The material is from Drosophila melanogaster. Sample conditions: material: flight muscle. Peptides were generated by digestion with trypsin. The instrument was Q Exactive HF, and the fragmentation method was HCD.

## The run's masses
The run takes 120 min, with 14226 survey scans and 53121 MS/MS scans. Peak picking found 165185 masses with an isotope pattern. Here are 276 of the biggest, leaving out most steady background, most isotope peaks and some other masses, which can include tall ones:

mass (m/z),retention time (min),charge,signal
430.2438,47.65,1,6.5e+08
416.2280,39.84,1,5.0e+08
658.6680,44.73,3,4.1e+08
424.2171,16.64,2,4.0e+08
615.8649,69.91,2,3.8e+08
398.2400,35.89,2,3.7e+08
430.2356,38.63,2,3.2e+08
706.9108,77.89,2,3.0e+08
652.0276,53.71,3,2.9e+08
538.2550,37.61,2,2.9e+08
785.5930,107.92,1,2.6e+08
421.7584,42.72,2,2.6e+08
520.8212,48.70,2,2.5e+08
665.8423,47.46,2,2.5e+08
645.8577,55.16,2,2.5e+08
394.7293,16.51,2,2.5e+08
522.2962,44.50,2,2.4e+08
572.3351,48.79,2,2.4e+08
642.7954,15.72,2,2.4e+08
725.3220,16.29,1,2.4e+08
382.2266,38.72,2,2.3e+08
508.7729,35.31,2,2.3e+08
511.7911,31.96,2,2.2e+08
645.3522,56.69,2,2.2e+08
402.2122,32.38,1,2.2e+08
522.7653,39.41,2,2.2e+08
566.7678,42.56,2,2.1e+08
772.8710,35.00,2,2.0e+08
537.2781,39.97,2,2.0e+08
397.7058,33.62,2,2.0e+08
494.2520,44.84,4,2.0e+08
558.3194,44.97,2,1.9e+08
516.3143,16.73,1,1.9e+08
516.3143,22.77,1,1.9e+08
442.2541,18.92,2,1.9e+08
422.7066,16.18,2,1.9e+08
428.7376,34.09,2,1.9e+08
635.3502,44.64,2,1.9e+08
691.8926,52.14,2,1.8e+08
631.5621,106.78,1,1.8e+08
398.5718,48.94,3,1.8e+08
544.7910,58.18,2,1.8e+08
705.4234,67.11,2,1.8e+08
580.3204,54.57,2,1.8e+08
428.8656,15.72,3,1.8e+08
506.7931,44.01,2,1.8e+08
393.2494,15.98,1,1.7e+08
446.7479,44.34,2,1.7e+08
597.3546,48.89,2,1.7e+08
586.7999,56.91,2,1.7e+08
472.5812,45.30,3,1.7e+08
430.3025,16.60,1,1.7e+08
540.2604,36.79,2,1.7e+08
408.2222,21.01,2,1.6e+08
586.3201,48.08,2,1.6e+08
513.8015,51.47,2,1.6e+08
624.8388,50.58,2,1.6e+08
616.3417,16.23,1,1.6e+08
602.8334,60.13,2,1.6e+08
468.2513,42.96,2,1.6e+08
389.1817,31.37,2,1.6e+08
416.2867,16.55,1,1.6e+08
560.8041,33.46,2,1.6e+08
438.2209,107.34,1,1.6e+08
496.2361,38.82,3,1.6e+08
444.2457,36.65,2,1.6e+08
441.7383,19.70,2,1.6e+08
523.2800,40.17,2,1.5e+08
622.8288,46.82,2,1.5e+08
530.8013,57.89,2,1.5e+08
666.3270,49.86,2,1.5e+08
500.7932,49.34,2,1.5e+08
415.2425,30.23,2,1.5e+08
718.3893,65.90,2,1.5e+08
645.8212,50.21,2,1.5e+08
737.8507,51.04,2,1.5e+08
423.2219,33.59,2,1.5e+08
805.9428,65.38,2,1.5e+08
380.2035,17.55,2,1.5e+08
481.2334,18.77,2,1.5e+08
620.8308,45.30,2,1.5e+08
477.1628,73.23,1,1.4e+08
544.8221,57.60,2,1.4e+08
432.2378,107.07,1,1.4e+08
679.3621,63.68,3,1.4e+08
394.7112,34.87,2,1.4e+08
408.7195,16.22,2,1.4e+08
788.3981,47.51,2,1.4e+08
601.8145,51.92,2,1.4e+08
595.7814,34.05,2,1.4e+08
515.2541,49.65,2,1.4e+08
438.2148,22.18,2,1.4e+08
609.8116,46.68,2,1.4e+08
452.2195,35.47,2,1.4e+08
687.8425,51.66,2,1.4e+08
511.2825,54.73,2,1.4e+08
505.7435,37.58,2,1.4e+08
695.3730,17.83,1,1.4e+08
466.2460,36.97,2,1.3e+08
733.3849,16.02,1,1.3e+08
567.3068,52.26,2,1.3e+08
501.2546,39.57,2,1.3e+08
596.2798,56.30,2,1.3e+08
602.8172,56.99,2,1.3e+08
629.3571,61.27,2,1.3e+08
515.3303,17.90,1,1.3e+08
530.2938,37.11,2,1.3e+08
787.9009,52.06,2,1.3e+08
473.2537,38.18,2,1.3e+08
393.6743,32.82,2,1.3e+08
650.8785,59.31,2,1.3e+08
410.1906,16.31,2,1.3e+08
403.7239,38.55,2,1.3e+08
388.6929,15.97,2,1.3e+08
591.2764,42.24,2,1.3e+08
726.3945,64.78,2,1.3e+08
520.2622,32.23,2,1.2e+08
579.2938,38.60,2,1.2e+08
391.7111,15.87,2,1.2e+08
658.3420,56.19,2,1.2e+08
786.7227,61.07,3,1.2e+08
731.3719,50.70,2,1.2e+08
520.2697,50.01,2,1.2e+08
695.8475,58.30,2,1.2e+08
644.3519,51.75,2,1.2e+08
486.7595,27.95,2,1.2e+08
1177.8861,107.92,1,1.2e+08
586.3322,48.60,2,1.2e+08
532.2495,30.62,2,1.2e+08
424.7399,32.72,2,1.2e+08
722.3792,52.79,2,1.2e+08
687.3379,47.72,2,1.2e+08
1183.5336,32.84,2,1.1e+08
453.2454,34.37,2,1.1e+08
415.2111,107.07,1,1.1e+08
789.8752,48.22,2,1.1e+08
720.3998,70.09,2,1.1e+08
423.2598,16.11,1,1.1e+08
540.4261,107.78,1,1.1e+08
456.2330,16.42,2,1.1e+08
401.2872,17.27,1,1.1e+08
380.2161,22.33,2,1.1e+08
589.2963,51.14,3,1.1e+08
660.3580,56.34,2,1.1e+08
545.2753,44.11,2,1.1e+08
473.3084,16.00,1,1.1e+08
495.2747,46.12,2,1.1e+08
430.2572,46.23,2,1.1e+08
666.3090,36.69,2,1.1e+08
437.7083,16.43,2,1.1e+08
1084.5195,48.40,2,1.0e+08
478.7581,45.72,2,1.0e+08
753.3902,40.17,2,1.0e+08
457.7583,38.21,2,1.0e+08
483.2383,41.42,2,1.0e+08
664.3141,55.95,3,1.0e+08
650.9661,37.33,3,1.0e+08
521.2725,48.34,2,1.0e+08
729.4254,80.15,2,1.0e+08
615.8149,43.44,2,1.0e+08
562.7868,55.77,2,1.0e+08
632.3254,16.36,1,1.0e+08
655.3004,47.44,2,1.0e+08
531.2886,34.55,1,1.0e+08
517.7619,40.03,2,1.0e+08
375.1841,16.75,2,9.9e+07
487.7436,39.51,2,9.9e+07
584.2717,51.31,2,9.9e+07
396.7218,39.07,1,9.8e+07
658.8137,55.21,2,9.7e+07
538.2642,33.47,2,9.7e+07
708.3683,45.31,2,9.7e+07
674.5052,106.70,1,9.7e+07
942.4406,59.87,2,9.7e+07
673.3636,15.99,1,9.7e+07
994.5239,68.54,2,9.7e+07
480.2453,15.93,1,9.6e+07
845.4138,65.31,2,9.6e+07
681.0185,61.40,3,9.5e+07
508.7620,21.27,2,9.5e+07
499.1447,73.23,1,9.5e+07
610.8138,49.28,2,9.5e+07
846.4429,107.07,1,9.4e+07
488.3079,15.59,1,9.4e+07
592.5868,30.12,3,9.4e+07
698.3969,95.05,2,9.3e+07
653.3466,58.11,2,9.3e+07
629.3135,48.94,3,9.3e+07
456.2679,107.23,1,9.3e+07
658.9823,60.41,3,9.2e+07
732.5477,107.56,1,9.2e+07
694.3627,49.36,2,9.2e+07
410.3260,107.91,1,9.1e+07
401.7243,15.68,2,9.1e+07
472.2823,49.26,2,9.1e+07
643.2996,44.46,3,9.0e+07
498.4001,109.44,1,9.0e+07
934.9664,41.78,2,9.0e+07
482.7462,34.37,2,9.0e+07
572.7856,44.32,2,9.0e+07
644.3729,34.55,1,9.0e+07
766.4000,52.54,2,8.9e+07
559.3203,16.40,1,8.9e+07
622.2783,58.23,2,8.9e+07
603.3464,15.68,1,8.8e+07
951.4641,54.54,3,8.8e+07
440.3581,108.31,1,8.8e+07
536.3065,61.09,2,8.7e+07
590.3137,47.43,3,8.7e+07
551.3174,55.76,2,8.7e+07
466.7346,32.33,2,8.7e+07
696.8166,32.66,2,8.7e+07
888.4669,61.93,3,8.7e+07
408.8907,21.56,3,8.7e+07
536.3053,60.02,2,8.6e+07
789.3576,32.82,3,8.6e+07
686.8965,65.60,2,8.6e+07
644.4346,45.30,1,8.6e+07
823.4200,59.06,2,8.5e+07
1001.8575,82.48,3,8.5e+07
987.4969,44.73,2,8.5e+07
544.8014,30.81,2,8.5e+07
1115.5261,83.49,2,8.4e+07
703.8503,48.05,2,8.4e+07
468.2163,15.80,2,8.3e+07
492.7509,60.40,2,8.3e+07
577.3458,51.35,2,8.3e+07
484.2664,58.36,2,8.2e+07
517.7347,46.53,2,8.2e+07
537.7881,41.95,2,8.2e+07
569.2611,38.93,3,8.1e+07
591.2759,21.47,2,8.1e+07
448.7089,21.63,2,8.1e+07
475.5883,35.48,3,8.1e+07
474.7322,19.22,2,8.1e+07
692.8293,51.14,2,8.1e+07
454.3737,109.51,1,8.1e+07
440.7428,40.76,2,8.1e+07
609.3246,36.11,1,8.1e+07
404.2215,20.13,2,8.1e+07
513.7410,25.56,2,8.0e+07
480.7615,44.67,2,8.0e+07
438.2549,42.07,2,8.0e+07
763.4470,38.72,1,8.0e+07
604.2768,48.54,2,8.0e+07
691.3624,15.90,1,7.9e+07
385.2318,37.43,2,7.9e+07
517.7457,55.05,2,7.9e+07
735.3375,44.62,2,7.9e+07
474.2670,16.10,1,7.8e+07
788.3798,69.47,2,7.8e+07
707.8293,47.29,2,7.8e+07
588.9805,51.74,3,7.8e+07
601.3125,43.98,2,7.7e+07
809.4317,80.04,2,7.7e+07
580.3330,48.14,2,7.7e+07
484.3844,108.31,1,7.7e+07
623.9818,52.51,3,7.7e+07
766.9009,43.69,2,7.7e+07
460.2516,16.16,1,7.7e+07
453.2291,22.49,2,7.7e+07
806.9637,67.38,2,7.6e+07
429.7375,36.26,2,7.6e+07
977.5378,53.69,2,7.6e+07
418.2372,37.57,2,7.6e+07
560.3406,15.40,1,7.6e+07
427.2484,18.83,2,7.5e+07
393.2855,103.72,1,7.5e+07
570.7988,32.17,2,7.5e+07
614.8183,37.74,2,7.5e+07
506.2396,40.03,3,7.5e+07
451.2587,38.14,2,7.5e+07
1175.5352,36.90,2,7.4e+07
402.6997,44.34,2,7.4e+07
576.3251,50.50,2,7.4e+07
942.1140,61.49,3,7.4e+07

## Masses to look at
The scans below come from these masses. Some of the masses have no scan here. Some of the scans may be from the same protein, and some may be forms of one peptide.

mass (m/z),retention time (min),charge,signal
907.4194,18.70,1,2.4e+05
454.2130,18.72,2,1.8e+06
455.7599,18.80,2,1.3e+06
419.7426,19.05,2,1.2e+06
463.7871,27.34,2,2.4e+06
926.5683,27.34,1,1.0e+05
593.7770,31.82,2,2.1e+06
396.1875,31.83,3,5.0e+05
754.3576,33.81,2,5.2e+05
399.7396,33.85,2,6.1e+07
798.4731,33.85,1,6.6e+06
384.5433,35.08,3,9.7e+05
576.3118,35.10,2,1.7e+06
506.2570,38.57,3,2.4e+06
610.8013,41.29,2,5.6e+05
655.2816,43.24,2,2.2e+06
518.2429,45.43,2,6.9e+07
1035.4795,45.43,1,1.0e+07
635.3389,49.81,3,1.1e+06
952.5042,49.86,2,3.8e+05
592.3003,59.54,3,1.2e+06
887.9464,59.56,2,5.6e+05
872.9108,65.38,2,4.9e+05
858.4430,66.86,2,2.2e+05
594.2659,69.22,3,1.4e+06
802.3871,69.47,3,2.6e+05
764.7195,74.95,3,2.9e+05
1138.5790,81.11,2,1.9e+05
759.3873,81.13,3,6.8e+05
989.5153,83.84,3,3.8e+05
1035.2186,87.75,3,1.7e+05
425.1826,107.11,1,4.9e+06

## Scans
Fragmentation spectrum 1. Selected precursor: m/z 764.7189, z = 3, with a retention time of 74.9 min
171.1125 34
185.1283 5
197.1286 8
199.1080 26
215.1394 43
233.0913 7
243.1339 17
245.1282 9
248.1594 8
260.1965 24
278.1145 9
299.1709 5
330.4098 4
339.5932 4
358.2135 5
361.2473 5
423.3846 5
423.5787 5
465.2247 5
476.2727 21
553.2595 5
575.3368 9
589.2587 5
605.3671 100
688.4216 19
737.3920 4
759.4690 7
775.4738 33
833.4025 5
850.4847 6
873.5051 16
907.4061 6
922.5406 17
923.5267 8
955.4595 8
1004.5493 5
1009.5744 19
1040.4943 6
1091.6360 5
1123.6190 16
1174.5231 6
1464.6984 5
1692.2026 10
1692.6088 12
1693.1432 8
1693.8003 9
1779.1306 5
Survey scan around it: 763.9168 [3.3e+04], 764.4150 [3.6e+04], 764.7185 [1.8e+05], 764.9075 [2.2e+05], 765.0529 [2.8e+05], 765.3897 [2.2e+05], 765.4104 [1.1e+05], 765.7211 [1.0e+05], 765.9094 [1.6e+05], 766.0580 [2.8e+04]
Peptide: LAPTPFHTFEM(ox)MNALVTDLK (0.95) or LAPTPFHTFEMM(ox)NALVTDLK (0.05)
The peaks do not settle the modification site.
Protein: 5-aminolevulinate synthase (Alas, Q8T4G6)
Peaks accounted for, taking the likeliest candidate: [(185.1283, "b2"), (260.1965, "y2"), (476.2727, "y4"), (575.3368, "y5"), (688.4216, "y6"), (759.4690, "y7"), (833.4025, "y14^2"), (873.5051, "y8"), (955.4595, "y16^2"), (1004.5493, "y9")]

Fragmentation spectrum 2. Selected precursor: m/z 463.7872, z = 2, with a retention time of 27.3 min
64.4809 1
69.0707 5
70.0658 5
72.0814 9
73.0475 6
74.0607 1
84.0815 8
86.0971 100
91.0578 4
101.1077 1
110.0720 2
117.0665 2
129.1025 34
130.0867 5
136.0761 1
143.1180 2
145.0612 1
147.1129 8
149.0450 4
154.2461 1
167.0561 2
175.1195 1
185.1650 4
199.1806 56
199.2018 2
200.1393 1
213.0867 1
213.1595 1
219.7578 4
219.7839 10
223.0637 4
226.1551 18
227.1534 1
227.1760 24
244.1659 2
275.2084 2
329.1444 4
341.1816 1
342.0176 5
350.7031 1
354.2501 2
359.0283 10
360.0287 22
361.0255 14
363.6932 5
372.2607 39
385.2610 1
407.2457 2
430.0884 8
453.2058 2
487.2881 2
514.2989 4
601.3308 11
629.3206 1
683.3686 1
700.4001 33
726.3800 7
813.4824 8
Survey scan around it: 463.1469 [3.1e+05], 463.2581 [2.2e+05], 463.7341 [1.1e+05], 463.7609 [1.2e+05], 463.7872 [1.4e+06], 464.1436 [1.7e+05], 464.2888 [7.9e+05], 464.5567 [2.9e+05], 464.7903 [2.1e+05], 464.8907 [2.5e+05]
Peptide: ILVNDPKK (0.99)
Protein: Cyclope, isoform A (cype, Q9VMS1)
Peaks accounted for: [(70.0658, "imm. P"), (72.0814, "imm. V"), (84.0815, "imm. K-17"), (86.0971, "imm. L/I"), (101.1077, "imm. K"), (129.1025, "y1-18"), (130.0867, "y1-17"), (147.1129, "y1"), (185.1650, "LV-28 internal"), (199.1806, "a2"), (213.0867, "DP internal"), (213.1595, "LV internal"), (226.1551, "PK internal"), (227.1760, "b2"), (275.2084, "y2"), (329.1444, "VND internal"), (341.1816, "DPK internal"), (350.7031, "y6^2"), (354.2501, "y3-18"), (372.2607, "y3"), (407.2457, "y7^2"), (487.2881, "y4"), (601.3308, "y5"), (683.3686, "y6-17"), (700.4001, "y6"), (813.4824, "y7")]

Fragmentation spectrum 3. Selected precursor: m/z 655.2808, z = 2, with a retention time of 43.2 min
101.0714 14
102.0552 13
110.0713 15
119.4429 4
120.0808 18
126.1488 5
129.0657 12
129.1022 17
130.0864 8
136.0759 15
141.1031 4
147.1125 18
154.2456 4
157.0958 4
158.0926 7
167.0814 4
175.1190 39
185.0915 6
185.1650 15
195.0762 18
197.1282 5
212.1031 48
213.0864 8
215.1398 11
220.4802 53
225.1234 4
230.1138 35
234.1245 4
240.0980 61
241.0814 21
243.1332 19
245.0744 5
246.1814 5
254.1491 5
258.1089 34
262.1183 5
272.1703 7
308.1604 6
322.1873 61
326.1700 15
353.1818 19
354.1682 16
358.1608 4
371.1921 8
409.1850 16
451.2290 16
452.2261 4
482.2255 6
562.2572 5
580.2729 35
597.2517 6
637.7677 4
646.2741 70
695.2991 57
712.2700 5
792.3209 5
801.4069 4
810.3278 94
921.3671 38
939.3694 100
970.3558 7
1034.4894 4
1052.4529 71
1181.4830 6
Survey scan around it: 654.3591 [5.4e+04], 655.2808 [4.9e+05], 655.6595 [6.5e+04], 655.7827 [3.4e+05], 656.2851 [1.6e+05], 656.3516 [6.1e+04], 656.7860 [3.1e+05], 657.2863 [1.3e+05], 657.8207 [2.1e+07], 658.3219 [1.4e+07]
Peptide: QEIEDDEEFR (0.99)
Protein: LD06441p (mRpS35, Q9VZX6)
Peaks accounted for: [(101.0714, "a1"), (102.0552, "imm. E"), (120.0808, "imm. F"), (158.0926, "y1-17"), (175.1190, "y1"), (215.1398, "EI-28 internal"), (225.1234, "EI-18 internal"), (230.1138, "a2"), (240.0980, "b2-18"), (241.0814, "b2-17"), (243.1332, "EI internal"), (245.0744, "ED internal"), (258.1089, "b2"), (322.1873, "y2"), (353.1818, "b3-18"), (354.1682, "b3-17"), (358.1608, "IED internal"), (371.1921, "b3"), (451.2290, "y3"), (482.2255, "b4-18"), (562.2572, "y4-18"), (580.2729, "y4"), (597.2517, "b5-18"), (646.2741, "parent-18^2"), (695.2991, "y5"), (792.3209, "y6-18"), (810.3278, "y6"), (921.3671, "y7-18"), (939.3694, "y7"), (970.3558, "b8-18"), (1052.4529, "y8")]

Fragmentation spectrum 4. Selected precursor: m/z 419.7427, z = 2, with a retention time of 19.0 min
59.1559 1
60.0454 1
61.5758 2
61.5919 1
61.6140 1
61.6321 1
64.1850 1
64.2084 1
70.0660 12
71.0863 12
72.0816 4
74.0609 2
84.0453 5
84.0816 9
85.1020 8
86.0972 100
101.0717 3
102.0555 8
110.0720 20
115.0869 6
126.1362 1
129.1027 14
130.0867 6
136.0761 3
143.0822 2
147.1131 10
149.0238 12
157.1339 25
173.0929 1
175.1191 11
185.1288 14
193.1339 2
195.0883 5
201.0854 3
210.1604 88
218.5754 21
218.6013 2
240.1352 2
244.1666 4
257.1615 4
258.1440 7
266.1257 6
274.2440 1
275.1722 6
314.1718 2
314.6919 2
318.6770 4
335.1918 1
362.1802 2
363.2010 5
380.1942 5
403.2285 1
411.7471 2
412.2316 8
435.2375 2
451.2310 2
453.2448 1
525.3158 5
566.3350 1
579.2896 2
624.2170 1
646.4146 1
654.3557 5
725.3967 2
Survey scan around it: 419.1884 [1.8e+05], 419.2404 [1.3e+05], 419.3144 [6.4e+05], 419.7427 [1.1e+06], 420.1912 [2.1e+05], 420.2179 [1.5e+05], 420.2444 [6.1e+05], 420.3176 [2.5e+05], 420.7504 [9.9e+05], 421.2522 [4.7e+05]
Peptide: LAELHQK (0.99)
Protein: 5-aminolevulinate synthase (Alas, Q8T4G6)
Peaks accounted for: [(84.0453, "imm. E-18"), (84.0816, "imm. K-17"), (86.0972, "imm. L/I"), (101.0717, "imm. Q"), (102.0555, "imm. E"), (110.0720, "imm. H"), (129.1027, "y1-18"), (130.0867, "y1-17"), (147.1131, "y1"), (157.1339, "a2"), (173.0929, "AE-28 internal"), (185.1288, "b2"), (201.0854, "AE internal"), (257.1615, "y2-18"), (258.1440, "y2-17"), (266.1257, "HQ internal"), (275.1722, "y2"), (314.1718, "b3"), (318.6770, "y5-18^2"), (362.1802, "ELH-18 internal"), (363.2010, "y6^2"), (380.1942, "ELH internal"), (412.2316, "y3"), (451.2310, "AELH internal"), (525.3158, "y4"), (654.3557, "y5"), (725.3967, "y6")]

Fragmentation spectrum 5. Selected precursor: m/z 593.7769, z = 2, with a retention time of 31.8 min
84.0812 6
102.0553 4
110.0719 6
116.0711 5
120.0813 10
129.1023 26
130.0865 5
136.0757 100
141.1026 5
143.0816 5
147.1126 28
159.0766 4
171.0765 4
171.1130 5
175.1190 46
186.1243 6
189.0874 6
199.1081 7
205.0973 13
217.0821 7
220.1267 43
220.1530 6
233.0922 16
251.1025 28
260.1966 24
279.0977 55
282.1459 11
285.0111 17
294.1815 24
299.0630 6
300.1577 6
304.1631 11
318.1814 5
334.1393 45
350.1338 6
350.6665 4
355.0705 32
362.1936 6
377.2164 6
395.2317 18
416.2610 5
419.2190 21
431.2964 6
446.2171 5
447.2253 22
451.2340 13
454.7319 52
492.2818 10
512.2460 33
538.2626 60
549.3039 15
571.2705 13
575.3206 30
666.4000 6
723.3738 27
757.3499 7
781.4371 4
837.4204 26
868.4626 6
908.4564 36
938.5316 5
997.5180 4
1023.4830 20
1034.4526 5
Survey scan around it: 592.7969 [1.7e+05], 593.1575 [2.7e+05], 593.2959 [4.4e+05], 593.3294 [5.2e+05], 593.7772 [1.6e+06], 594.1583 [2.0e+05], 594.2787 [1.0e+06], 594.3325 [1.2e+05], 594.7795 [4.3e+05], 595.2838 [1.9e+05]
Peptide: YDANK(cam)SFER (0.90)
Protein: Cyclope, isoform A (cype, Q9VMS1)
Peaks accounted for: [(102.0553, "imm. E"), (120.0813, "imm. F"), (136.0757, "imm. Y"), (175.1190, "y1"), (251.1025, "a2"), (279.0977, "b2"), (304.1631, "y2"), (350.1338, "b3"), (362.1936, "y5^2"), (419.2190, "y6^2"), (446.2171, "y7-17^2"), (451.2340, "y3"), (454.7319, "y7^2"), (512.2460, "y8^2"), (538.2626, "y4"), (723.3738, "y5"), (837.4204, "y6"), (908.4564, "y7"), (1023.4830, "y8")]

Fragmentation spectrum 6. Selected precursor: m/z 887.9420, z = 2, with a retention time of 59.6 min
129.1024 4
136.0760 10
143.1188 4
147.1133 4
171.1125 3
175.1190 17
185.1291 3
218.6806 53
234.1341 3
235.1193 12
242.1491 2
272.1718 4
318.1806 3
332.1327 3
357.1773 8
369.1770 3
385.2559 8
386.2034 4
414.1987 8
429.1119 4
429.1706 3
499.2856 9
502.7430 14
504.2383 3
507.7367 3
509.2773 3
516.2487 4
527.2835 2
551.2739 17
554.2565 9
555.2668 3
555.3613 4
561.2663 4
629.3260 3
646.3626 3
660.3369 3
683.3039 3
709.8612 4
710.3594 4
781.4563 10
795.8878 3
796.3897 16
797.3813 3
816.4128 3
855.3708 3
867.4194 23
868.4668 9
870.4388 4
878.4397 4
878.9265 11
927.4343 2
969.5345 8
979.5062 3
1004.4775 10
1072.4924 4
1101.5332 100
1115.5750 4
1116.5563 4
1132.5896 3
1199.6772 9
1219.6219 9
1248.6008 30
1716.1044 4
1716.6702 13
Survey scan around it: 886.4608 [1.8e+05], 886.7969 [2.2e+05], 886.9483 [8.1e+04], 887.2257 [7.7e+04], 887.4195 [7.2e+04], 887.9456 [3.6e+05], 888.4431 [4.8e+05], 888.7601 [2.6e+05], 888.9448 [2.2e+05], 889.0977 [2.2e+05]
Peptide: LAGDGLFPHALEYSER (0.99)
Protein: 5-aminolevulinate synthase (Alas, Q8T4G6)
Peaks accounted for: [(136.0760, "imm. Y"), (143.1188, "GL-28 internal"), (171.1125, "GL internal"), (175.1190, "y1"), (185.1291, "b2"), (235.1193, "PH internal"), (242.1491, "b3"), (318.1806, "GLF internal"), (357.1773, "b4"), (386.2034, "a5"), (414.1987, "b5"), (499.2856, "a6"), (502.7430, "y8^2"), (509.2773, "b6-18"), (527.2835, "b6"), (551.2739, "y9^2"), (554.2565, "y4"), (683.3039, "y5"), (709.8612, "y12^2"), (710.3594, "y12^2 iso1"), (795.8878, "y14^2"), (796.3897, "y6"), (867.4194, "y7"), (878.9265, "parent-18^2"), (979.5062, "b10"), (1004.4775, "y8"), (1101.5332, "y9"), (1248.6008, "y10")]

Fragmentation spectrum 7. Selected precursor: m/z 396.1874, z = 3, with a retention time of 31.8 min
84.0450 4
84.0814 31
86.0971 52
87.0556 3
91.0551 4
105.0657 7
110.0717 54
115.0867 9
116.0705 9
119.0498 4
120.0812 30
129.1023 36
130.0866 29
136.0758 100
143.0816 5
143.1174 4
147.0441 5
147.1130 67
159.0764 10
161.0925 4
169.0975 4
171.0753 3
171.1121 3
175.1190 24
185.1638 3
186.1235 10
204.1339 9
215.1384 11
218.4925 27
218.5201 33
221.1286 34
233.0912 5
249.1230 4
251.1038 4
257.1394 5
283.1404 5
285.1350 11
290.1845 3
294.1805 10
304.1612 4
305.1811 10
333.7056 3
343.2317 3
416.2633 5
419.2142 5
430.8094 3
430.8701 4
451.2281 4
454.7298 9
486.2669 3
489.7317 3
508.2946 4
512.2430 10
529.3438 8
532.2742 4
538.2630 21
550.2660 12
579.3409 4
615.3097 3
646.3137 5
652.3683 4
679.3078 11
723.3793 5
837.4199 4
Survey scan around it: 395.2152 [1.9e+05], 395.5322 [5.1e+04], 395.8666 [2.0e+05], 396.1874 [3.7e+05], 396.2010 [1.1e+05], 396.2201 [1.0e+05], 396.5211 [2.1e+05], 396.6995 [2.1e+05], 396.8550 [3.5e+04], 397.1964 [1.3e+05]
The same neutral mass as scan 5, at another charge and at about the same time. Shared peaks include that scan's y2, y3, y4, y5, y6, y6^2, y7^2 and y8^2.
Peptide: YDANK(cam)SFER (0.75)
Protein: Cyclope, isoform A (cype, Q9VMS1), if the peptide is right
Peaks accounted for: [(84.0450, "imm. E-18"), (87.0556, "imm. N"), (120.0812, "imm. F"), (136.0758, "imm. Y"), (175.1190, "y1"), (251.1038, "a2"), (304.1612, "y2"), (419.2142, "y6^2"), (451.2281, "y3"), (454.7298, "y7^2"), (512.2430, "y8^2"), (538.2630, "y4"), (723.3793, "y5"), (837.4199, "y6")]

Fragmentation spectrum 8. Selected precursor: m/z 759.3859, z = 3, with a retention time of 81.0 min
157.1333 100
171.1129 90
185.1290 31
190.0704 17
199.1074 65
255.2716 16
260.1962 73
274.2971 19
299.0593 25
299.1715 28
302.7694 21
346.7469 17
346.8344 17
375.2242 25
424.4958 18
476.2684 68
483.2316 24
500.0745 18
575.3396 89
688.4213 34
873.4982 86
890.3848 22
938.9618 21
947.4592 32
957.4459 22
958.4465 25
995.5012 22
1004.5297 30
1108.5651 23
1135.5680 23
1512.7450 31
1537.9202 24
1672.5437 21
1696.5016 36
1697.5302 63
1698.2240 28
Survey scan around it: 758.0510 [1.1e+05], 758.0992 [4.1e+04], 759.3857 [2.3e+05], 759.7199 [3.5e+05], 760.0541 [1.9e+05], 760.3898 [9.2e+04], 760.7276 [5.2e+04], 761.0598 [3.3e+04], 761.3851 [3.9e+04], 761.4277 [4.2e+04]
Compared with scan 1, this peptide measures about 16.00 Da lighter. Recurring here: that scan's b2, y2, y4, y5, y6, y8 and y9. Moved by the same mass, divided by the ion's charge: scan 1's y16^2 to 947.4592.
Peptide: LAPTPFHTFEMMNALVTDLK (0.99)
Protein: 5-aminolevulinate synthase (Alas, Q8T4G6)
Peaks accounted for: [(157.1333, "a2"), (171.1129, "PT-28 internal"), (185.1290, "b2"), (199.1074, "PT internal"), (260.1962, "y2"), (299.1715, "NAL internal"), (375.2242, "y3"), (476.2684, "y4"), (483.2316, "TPFH internal"), (575.3396, "y5"), (688.4213, "y6"), (873.4982, "y8"), (938.9618, "y16-17^2"), (947.4592, "y16^2"), (1004.5297, "y9"), (1135.5680, "y10"), (1512.7450, "y13")]

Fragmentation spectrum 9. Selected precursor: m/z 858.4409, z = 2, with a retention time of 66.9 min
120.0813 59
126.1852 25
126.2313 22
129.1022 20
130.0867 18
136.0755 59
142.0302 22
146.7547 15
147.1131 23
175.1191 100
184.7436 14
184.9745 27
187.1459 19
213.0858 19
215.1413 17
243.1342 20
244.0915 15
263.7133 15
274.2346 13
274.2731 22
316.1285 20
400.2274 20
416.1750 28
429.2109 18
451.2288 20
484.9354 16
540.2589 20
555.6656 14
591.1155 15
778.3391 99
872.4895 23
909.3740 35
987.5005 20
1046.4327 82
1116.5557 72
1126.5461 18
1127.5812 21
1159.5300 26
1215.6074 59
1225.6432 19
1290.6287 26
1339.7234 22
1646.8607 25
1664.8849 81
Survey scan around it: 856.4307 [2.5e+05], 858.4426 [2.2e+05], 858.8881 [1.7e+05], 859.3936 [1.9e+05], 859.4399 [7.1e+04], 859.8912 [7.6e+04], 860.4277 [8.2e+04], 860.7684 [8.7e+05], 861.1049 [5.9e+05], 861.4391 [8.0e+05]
Peptide: unidentified

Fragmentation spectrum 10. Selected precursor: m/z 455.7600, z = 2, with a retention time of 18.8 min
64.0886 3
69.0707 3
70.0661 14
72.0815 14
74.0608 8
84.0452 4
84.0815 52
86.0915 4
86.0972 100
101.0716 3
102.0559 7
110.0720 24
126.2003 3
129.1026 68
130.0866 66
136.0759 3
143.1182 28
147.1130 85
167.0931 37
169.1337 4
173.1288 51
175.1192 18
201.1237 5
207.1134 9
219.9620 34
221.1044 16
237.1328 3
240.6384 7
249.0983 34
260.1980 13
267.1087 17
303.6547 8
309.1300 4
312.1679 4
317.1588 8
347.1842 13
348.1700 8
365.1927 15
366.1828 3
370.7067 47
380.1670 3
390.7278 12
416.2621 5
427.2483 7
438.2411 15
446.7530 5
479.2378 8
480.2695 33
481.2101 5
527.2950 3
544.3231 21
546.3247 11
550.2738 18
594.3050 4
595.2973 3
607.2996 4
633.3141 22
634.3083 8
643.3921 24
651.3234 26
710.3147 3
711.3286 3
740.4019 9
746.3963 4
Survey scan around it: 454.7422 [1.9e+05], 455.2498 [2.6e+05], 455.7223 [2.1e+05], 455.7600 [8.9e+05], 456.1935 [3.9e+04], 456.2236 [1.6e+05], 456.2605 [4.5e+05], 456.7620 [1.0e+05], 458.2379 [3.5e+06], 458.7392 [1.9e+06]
Peptide: GLH(cam)NATIK (0.90)
Protein: Cyclope, isoform A (cype, Q9VMS1)
Peaks accounted for: [(74.0608, "imm. T"), (84.0815, "imm. K-17"), (86.0972, "imm. L/I"), (110.0720, "imm. H"), (129.1026, "y1-18"), (130.0866, "y1-17"), (143.1182, "a2"), (147.1130, "y1"), (260.1980, "y2"), (309.1300, "H(cam)N internal"), (317.1588, "b6-18^2"), (347.1842, "b3-18"), (365.1927, "b3"), (370.7067, "y6^2"), (380.1670, "H(cam)NA internal"), (427.2483, "y7^2"), (446.7530, "parent-18^2"), (479.2378, "b4"), (546.3247, "y5"), (550.2738, "b5"), (633.3141, "b6-18"), (651.3234, "b6"), (740.4019, "y6"), (746.3963, "b7-18")]

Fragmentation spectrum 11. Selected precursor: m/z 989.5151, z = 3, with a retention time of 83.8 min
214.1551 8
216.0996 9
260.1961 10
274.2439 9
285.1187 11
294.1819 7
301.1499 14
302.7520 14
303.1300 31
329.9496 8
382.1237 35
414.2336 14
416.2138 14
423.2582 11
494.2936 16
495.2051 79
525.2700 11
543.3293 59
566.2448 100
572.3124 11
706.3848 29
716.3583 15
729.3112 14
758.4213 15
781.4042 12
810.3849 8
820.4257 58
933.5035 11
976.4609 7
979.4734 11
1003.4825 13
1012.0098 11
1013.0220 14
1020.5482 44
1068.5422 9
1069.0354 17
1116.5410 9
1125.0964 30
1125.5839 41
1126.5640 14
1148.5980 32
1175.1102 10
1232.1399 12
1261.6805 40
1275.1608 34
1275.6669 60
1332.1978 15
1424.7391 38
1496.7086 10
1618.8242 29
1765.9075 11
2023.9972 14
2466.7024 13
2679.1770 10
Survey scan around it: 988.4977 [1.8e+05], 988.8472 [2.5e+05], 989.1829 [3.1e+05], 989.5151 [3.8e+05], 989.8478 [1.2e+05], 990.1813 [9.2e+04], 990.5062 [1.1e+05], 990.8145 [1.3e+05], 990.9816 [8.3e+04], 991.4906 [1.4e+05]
Peptide: SSQISNVLIEQ(deam)FGHYLQSINYPTVAR at M+1 (0.60) or SSQISNVLIEQFGHYLQSINYPTVAR at M+2 (0.30)
The extra dalton could be deamidation or an isotope peak.
Protein: 5-aminolevulinate synthase (Alas, Q8T4G6)
Peaks accounted for, taking the likeliest candidate: [(216.0996, "SQ internal"), (285.1187, "b3-18"), (301.1499, "SNV internal"), (303.1300, "b3"), (414.2336, "ISNV internal"), (416.2138, "b4"), (543.3293, "y5"), (706.3848, "y6"), (716.3583, "b7"), (781.4042, "y13^2"), (820.4257, "y7"), (933.5035, "y8"), (1003.4825, "y17-18^2"), (1020.5482, "y9"), (1069.0354, "y18^2"), (1125.5839, "y19^2"), (1148.5980, "y10"), (1175.1102, "y20^2"), (1232.1399, "y21^2"), (1261.6805, "y11"), (1275.6669, "y22^2"), (1332.1978, "y23^2"), (1424.7391, "y12"), (1618.8242, "y14"), (1765.9075, "y15"), (2023.9972, "y17")]

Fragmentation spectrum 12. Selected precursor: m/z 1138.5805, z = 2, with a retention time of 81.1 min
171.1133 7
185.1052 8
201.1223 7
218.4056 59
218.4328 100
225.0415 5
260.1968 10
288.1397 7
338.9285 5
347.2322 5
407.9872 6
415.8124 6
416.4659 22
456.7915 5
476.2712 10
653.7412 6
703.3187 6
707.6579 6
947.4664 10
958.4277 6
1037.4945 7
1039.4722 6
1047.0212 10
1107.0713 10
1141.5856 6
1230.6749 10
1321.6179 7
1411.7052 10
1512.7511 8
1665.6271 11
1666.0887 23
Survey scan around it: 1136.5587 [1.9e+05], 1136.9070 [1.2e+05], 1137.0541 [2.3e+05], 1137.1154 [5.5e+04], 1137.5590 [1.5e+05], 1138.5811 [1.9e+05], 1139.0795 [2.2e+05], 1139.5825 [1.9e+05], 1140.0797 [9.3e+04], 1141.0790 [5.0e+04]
The same neutral mass as scan 8, at another charge and at about the same time. The peaks in common include that scan's y2, y4, y13 and y16^2.
Peptide: LAPTPFHTFEMMNALVTDLK (0.90)
Protein: 5-aminolevulinate synthase (Alas, Q8T4G6)
Peaks accounted for: [(260.1968, "y2"), (476.2712, "y4"), (947.4664, "y16^2"), (1037.4945, "y18-18^2"), (1141.5856, "b10"), (1411.7052, "y12"), (1512.7511, "y13")]

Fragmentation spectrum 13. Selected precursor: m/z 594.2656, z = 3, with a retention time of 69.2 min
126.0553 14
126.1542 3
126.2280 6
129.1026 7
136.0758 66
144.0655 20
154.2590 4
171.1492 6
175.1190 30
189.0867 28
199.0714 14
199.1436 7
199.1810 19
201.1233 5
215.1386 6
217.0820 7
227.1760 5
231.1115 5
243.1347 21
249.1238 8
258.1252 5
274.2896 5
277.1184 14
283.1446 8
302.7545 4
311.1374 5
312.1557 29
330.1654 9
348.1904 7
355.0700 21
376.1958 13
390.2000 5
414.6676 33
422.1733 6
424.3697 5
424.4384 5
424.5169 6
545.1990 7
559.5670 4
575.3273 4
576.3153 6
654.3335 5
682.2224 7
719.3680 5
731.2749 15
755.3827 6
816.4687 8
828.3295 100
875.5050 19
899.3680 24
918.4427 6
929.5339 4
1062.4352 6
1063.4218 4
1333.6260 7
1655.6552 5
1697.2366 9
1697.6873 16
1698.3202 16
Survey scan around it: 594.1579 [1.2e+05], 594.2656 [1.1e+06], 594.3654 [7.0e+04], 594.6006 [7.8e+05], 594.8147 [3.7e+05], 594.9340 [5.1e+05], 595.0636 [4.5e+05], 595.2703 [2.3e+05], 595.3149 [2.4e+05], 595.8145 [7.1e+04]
Peptide: not identified

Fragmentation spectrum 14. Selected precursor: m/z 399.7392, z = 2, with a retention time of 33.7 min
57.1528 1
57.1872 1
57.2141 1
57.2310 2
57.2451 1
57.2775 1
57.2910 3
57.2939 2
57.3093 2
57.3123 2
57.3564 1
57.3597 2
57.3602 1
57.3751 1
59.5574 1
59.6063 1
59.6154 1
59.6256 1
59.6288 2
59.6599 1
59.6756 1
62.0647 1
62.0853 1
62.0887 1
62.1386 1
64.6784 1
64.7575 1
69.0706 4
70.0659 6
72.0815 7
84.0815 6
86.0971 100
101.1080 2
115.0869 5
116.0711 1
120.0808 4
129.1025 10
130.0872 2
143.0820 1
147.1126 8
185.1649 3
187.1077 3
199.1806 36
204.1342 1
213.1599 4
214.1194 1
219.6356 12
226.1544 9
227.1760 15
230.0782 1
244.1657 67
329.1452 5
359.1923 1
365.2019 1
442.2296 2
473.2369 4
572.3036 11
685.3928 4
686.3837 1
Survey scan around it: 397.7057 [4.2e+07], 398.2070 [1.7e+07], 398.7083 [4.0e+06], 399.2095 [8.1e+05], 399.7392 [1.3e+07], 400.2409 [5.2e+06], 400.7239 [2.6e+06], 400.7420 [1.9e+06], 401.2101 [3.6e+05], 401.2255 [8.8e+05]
Compared with scan 2, this peptide measures about 128.10 Da lighter. The peaks in common include that scan's b2 and y1. Shifted by that mass: that scan's y3 to 244.1657 (y2 here), y4 to 359.1923 (y3 here), y5 to 473.2369 (y4 here), y6 to 572.3036 (y5 here), y7 to 685.3928 (y6 here).
Peptide: ILVNDPK (0.99)
Protein: Cyclope, isoform A (cype, Q9VMS1)
Peaks accounted for: [(70.0659, "imm. P"), (72.0815, "imm. V"), (84.0815, "imm. K-17"), (86.0971, "imm. L/I"), (101.1080, "imm. K"), (129.1025, "y1-18"), (130.0872, "y1-17"), (147.1126, "y1"), (185.1649, "LV-28 internal"), (199.1806, "a2"), (213.1599, "LV internal"), (214.1194, "VN internal"), (226.1544, "y2-18"), (227.1760, "b2"), (230.0782, "ND internal"), (244.1657, "y2"), (329.1452, "VND internal"), (359.1923, "y3"), (442.2296, "LVND internal"), (473.2369, "y4"), (572.3036, "y5"), (685.3928, "y6")]

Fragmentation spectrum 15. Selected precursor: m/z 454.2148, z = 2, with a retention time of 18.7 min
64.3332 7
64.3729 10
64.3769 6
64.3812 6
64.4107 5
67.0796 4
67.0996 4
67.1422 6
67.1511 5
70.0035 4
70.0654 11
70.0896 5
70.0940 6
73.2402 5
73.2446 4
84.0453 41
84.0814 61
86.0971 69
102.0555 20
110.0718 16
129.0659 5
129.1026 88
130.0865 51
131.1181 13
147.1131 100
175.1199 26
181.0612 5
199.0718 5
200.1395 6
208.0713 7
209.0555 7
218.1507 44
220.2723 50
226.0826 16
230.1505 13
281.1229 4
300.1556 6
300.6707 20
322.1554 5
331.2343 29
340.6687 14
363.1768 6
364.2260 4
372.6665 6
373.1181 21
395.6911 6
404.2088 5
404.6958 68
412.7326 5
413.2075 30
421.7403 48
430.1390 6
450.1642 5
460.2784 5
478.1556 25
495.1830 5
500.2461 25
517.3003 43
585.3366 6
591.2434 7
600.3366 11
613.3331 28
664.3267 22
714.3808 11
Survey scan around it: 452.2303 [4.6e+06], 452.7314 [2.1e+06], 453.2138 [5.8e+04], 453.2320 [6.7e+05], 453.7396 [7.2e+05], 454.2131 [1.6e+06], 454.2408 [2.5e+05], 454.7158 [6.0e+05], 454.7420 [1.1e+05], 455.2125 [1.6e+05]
Peptide: ENM(ox)GELAK (0.99)
Protein: Probable methylmalonate-semialdehyde/malonate-semialdehyde dehydrogenase [acylating], mitochondrial (CG17896, Q7KW39)
Peaks accounted for: [(84.0453, "imm. E-18"), (84.0814, "imm. K-17"), (86.0971, "imm. L/I"), (102.0555, "a1"), (129.1026, "y1-18"), (130.0865, "y1-17"), (147.1131, "y1"), (200.1395, "y2-18"), (218.1507, "y2"), (226.0826, "b2-18"), (300.1556, "GEL internal"), (331.2343, "y3"), (373.1181, "b3-18"), (430.1390, "b4-18"), (460.2784, "y4"), (517.3003, "y5"), (600.3366, "y6-64"), (714.3808, "y7-64")]

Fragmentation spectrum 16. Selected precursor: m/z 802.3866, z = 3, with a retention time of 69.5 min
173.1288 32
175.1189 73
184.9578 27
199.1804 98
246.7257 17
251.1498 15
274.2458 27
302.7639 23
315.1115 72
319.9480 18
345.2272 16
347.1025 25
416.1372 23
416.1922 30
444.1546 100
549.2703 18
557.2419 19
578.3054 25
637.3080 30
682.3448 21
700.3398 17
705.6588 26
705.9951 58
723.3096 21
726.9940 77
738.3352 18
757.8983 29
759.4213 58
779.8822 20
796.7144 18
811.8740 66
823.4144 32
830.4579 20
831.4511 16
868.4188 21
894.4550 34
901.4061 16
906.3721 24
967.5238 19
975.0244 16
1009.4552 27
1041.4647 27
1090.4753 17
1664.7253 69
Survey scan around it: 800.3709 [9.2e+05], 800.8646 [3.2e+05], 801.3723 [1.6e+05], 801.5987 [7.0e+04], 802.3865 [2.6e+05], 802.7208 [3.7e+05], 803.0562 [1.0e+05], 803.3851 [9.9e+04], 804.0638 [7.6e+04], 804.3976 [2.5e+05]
Peptide: LLPGC(cam)EIFSDAGNHASMIM(ox)GIR (0.45) or LLPGC(cam)EIFSDAGNHASM(ox)IMGIR (0.45)
The peaks do not settle the modification site.
Protein: 5-aminolevulinate synthase (Alas, Q8T4G6)
Peaks accounted for, taking the likeliest candidate: [(175.1189, "y1"), (199.1804, "a2"), (315.1115, "PGC(cam) internal"), (345.2272, "y3"), (347.1025, "GC(cam)E internal"), (444.1546, "PGC(cam)E internal"), (557.2419, "PGC(cam)EI internal"), (637.3080, "y12^2"), (726.9940, "y20^3"), (738.3352, "y14^2"), (759.4213, "y7-64"), (796.7144, "parent-17^3"), (811.8740, "y15^2"), (823.4144, "y7"), (830.4579, "y8-64"), (868.4188, "y16^2"), (894.4550, "y8"), (1041.4647, "y19^2")]

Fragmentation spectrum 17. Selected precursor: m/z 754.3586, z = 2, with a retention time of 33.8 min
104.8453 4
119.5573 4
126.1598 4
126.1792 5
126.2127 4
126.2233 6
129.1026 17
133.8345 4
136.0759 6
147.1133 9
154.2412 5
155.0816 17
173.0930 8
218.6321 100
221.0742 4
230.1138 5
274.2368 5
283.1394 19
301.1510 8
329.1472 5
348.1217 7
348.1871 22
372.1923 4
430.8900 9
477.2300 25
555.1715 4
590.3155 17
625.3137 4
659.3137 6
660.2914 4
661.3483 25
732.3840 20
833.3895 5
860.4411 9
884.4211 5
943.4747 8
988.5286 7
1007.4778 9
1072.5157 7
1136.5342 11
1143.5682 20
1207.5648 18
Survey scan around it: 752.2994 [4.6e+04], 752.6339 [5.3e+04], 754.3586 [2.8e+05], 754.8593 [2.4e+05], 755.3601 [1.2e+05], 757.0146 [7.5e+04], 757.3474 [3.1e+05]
Peptide: ATQAEM(ox)QAALESNK (0.99)
Protein: Probable methylmalonate-semialdehyde/malonate-semialdehyde dehydrogenase [acylating], mitochondrial (CG17896, Q7KW39)
Peaks accounted for: [(129.1026, "y1-18"), (147.1133, "y1"), (155.0816, "b2-18"), (173.0930, "b2"), (230.1138, "TQ internal"), (283.1394, "b3-18"), (301.1510, "b3"), (329.1472, "QAE internal"), (348.1217, "AEM(ox) internal"), (348.1871, "y3"), (372.1923, "b4"), (477.2300, "y4"), (590.3155, "y5"), (659.3137, "y12-18^2"), (661.3483, "y6"), (732.3840, "y7"), (860.4411, "y8"), (1007.4778, "y9"), (1136.5342, "y10"), (1143.5682, "y11-64"), (1207.5648, "y11")]

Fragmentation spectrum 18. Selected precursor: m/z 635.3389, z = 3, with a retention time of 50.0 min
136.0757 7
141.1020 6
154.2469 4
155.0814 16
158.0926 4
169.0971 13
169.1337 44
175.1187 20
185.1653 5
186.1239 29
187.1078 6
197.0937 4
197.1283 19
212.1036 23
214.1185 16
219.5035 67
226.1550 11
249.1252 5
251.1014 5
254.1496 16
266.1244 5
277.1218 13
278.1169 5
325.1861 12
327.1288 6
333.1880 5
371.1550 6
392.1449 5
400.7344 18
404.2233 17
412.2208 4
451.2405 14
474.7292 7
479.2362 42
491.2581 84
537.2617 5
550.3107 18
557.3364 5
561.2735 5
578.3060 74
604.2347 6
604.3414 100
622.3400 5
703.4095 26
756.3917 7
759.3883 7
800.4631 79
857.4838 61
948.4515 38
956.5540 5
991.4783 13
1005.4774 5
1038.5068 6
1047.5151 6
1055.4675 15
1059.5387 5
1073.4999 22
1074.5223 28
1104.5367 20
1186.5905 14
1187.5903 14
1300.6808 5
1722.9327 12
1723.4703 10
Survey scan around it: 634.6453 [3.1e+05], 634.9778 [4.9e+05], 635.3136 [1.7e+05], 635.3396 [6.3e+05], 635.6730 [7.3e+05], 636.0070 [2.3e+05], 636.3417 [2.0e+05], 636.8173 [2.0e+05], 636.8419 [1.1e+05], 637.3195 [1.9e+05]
Peptide: VNAGHVPGTDVGPVISAASR (0.99)
Protein: Probable methylmalonate-semialdehyde/malonate-semialdehyde dehydrogenase [acylating], mitochondrial (CG17896, Q7KW39)
Peaks accounted for: [(155.0814, "PG internal"), (158.0926, "y1-17"), (169.1337, "VP-28 internal"), (175.1187, "y1"), (186.1239, "a2"), (197.0937, "b2-17"), (197.1283, "VP internal"), (214.1185, "b2"), (254.1496, "VPG internal"), (266.1244, "AGH internal"), (333.1880, "y3"), (371.1550, "PGTD internal"), (400.7344, "y8^2"), (404.2233, "y4"), (451.2405, "a5"), (474.7292, "b10^2"), (479.2362, "b5"), (491.2581, "y5"), (550.3107, "a6"), (561.2735, "b6-17"), (578.3060, "b6"), (604.3414, "y6"), (703.4095, "y7"), (800.4631, "y8"), (857.4838, "y9"), (948.4515, "b10"), (956.5540, "y10"), (1047.5151, "b11"), (1104.5367, "b12")]

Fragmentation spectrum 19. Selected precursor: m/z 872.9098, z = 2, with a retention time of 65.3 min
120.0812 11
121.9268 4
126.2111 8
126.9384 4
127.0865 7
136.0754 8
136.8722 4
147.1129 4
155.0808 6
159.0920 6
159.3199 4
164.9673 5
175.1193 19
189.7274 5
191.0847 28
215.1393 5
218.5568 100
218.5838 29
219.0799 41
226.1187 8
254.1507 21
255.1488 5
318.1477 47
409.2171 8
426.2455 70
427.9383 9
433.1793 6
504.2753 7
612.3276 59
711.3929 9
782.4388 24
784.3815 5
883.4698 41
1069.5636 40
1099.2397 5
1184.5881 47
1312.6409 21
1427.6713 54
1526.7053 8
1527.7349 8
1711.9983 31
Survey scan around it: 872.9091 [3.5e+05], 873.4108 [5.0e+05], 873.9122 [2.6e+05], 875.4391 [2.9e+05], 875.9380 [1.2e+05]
Peptide: M(ox)AVDQDWTAVWPGPR (0.99)
Protein: LD06441p (mRpS35, Q9VZX6)
Peaks accounted for: [(155.0808, "b2-64"), (159.0920, "imm. W"), (175.1193, "y1"), (191.0847, "a2"), (219.0799, "b2"), (254.1507, "b3-64"), (255.1488, "y2-17"), (318.1477, "b3"), (409.2171, "y4-17"), (426.2455, "y4"), (433.1793, "b4"), (612.3276, "y5"), (711.3929, "y6"), (782.4388, "y7"), (883.4698, "y8"), (1069.5636, "y9"), (1184.5881, "y10"), (1312.6409, "y11"), (1427.6713, "y12")]

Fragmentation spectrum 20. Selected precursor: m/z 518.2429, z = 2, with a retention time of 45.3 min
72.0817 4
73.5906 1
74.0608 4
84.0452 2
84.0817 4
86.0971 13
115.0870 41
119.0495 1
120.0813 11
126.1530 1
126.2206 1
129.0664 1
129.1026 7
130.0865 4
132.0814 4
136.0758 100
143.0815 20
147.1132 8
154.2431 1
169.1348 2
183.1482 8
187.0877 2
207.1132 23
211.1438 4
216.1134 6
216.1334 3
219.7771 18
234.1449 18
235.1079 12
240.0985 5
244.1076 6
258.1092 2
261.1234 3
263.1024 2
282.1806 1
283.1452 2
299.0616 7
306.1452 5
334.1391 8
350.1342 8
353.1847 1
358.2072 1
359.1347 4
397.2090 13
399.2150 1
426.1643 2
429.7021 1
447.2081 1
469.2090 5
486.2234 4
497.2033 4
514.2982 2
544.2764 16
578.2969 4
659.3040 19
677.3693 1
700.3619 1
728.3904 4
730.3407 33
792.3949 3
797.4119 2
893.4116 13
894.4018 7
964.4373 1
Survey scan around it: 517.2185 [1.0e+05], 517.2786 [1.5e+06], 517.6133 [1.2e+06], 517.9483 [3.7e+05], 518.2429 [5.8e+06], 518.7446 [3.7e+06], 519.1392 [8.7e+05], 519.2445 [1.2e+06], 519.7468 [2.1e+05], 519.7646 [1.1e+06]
Peptide: AAYADFYSK (0.99)
Protein: Cyclope, isoform A (cype, Q9VMS1)
Peaks accounted for: [(84.0817, "imm. K-17"), (115.0870, "a2"), (120.0813, "imm. F"), (129.1026, "y1-18"), (130.0865, "y1-17"), (136.0758, "imm. Y"), (143.0815, "b2"), (147.1132, "y1"), (207.1132, "AY-28 internal"), (216.1334, "y2-18"), (234.1449, "y2"), (235.1079, "AY internal"), (263.1024, "DF internal"), (306.1452, "b3"), (334.1391, "ADF internal"), (350.1342, "YAD internal"), (397.2090, "y3"), (426.1643, "DFY internal"), (447.2081, "y7^2"), (497.2033, "YADF internal"), (544.2764, "y4"), (659.3040, "y5"), (730.3407, "y6"), (893.4116, "y7"), (964.4373, "y8")]

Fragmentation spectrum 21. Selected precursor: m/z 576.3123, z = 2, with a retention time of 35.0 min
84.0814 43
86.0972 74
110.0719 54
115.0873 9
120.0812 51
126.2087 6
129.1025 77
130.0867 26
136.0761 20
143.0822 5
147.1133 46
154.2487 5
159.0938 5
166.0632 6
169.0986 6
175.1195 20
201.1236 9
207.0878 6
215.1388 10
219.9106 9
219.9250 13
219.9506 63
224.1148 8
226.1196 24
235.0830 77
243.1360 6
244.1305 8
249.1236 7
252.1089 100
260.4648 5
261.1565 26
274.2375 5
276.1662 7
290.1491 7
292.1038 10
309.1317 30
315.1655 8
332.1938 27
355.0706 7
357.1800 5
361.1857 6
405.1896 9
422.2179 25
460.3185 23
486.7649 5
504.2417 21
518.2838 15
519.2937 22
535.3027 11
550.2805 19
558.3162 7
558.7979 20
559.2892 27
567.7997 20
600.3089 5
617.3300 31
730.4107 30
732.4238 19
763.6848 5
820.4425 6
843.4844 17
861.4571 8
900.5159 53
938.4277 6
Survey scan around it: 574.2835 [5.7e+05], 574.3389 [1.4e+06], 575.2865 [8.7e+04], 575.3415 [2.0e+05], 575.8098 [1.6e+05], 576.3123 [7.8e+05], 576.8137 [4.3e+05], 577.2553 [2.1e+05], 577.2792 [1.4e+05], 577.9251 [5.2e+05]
Peptide: NHGIILGDANK (0.99)
Protein: Probable methylmalonate-semialdehyde/malonate-semialdehyde dehydrogenase [acylating], mitochondrial (CG17896, Q7KW39)
Peaks accounted for: [(84.0814, "imm. K-17"), (86.0972, "imm. L/I"), (110.0719, "imm. H"), (129.1025, "y1-18"), (130.0867, "y1-17"), (147.1133, "y1"), (224.1148, "a2"), (235.0830, "b2-17"), (244.1305, "y2-17"), (252.1089, "b2"), (261.1565, "y2"), (292.1038, "b3-17"), (309.1317, "b3"), (315.1655, "y3-17"), (332.1938, "y3"), (357.1800, "LGDA internal"), (405.1896, "b4-17"), (422.2179, "b4"), (504.2417, "y5"), (519.2937, "y10^2"), (535.3027, "b5"), (567.7997, "parent-17^2"), (600.3089, "y6-17"), (617.3300, "y6"), (730.4107, "y7"), (820.4425, "b8"), (843.4844, "y8"), (900.5159, "y9")]

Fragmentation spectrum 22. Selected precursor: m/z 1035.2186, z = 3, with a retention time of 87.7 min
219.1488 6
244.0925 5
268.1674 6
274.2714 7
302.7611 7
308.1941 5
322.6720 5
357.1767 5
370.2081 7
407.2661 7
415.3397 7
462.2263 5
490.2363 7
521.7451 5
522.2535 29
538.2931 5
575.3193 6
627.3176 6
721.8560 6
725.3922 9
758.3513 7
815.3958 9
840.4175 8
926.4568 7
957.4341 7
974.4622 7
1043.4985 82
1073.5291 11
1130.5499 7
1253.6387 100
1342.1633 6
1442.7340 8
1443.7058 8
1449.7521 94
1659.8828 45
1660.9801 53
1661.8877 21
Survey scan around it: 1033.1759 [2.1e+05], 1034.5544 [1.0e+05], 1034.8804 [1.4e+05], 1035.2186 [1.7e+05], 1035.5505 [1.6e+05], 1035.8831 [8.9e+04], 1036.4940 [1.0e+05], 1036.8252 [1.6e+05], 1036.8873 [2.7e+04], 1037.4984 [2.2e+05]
Peptide: FVNEIDAGQVGVNVPIPVPLPMFSFTGTR at M+2 (0.90)
Protein: Probable methylmalonate-semialdehyde/malonate-semialdehyde dehydrogenase [acylating], mitochondrial (CG17896, Q7KW39)
Peaks accounted for: [(219.1488, "a2"), (244.0925, "NE internal"), (357.1767, "NEI internal"), (370.2081, "VGVN internal"), (407.2661, "VPIP internal"), (490.2363, "b4"), (522.2535, "y9^2"), (627.3176, "y11^2"), (725.3922, "y13^2"), (815.3958, "y7"), (957.4341, "b9-17"), (974.4622, "b9"), (1043.4985, "y9"), (1073.5291, "b10"), (1130.5499, "b11"), (1253.6387, "y11"), (1442.7340, "b14"), (1449.7521, "y13"), (1659.8828, "y15")]

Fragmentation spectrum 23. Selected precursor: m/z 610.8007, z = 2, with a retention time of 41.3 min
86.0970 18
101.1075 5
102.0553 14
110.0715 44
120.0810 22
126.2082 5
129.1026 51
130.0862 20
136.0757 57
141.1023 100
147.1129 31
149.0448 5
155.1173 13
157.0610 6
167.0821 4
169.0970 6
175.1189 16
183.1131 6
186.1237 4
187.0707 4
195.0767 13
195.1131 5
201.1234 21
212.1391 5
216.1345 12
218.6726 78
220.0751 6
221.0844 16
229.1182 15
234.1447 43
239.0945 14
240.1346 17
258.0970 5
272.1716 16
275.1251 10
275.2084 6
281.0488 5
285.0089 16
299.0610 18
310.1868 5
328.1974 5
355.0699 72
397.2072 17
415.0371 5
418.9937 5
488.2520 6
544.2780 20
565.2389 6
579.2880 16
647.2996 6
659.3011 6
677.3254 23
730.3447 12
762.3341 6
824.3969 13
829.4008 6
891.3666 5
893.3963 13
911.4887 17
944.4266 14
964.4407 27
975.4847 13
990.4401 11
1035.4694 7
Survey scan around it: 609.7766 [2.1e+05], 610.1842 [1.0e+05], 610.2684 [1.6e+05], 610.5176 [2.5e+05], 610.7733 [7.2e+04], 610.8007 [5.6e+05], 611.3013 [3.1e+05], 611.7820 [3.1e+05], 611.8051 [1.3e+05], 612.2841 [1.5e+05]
Against scan 20, the neutral mass is about 185.12 Da heavier. Shared peaks include scan 20's y1, y2, y3, y4, y5, y6, y7 and y8. Moved by the same mass: scan 20's b2 to 328.1974 (b3 here).
Peptide: K(cam)AAYADFYSK (0.65) or (cam)-KAAYADFYSK (0.20)
The peaks do not settle the modification site.
Protein: Cyclope, isoform A (cype, Q9VMS1)
Peaks accounted for, taking the likeliest candidate: [(101.1075, "imm. K"), (120.0810, "imm. F"), (129.1026, "y1-18"), (130.0862, "y1-17"), (136.0757, "imm. Y"), (147.1129, "y1"), (216.1345, "y2-18"), (234.1447, "y2"), (240.1346, "b2-17"), (310.1868, "b3-18"), (328.1974, "b3"), (397.2072, "y3"), (544.2780, "y4"), (659.3011, "y5"), (677.3254, "b6"), (730.3447, "y6"), (824.3969, "b7"), (893.3963, "y7"), (964.4407, "y8"), (1035.4694, "y9")]

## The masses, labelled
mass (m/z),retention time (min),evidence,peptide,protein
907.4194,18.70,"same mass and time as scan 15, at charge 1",ENM(ox)GELAK,CG17896
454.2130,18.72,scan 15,ENM(ox)GELAK,CG17896
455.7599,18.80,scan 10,GLH(cam)NATIK,cype
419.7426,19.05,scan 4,LAELHQK,Alas
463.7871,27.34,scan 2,ILVNDPKK,cype
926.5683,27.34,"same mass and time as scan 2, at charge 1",ILVNDPKK,cype
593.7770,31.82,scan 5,YDANK(cam)SFER,cype
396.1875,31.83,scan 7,YDANK(cam)SFER (uncertain),"cype, if the peptide is right"
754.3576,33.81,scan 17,ATQAEM(ox)QAALESNK,CG17896
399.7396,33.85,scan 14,ILVNDPK,cype
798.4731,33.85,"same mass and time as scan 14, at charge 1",ILVNDPK,cype
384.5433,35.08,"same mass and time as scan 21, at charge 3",NHGIILGDANK,CG17896
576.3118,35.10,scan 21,NHGIILGDANK,CG17896
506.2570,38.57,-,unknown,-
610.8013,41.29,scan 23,K(cam)AAYADFYSK (site uncertain),cype
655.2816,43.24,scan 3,QEIEDDEEFR,mRpS35
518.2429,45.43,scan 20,AAYADFYSK,cype
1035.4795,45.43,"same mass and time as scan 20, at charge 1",AAYADFYSK,cype
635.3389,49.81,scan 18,VNAGHVPGTDVGPVISAASR,CG17896
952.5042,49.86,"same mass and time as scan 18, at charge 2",VNAGHVPGTDVGPVISAASR,CG17896
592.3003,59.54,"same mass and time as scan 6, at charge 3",LAGDGLFPHALEYSER,Alas
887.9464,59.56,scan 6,LAGDGLFPHALEYSER,Alas
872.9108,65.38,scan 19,M(ox)AVDQDWTAVWPGPR,mRpS35
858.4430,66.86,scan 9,unknown,-
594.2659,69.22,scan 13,unknown,-
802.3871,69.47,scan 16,LLPGC(cam)EIFSDAGNHASMIM(ox)GIR (site uncertain),Alas
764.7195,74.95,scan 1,LAPTPFHTFEM(ox)MNALVTDLK (site uncertain),Alas
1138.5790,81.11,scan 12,LAPTPFHTFEMMNALVTDLK,Alas
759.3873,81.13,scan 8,LAPTPFHTFEMMNALVTDLK,Alas
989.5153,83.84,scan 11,SSQISNVLIEQ(deam)FGHYLQSINYPTVAR at M+1 (uncertain),Alas
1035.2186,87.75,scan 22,FVNEIDAGQVGVNVPIPVPLPMFSFTGTR at M+2,CG17896
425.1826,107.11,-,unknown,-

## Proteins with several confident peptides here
- Scans 1, 4, 6, 8, 11, 12 and 16: 5 peptides of 5-aminolevulinate synthase (Alas, Q8T4G6). These scans cover residues 121-136, 193-199, 222-243, 436-461 and 468-487 of its 539 residues.
- Scans 2, 5, 10, 14, 20 and 23: 6 peptides of Cyclope, isoform A (cype, Q9VMS1). These scans cover residues 16-23 and 42-67 of its 77 residues. Scan 7 may belong here too.
- Scans 3 and 19: 2 peptides of LD06441p (mRpS35, Q9VZX6). These scans cover residues 33-42 and 72-86 of its 326 residues.
- Scans 15, 17, 18, 21 and 22: 5 peptides of Probable methylmalonate-semialdehyde/malonate-semialdehyde dehydrogenase [acylating], mitochondrial (CG17896, Q7KW39). These scans cover residues 60-73, 100-107, 274-284, 331-350 and 446-474 of its 520 residues.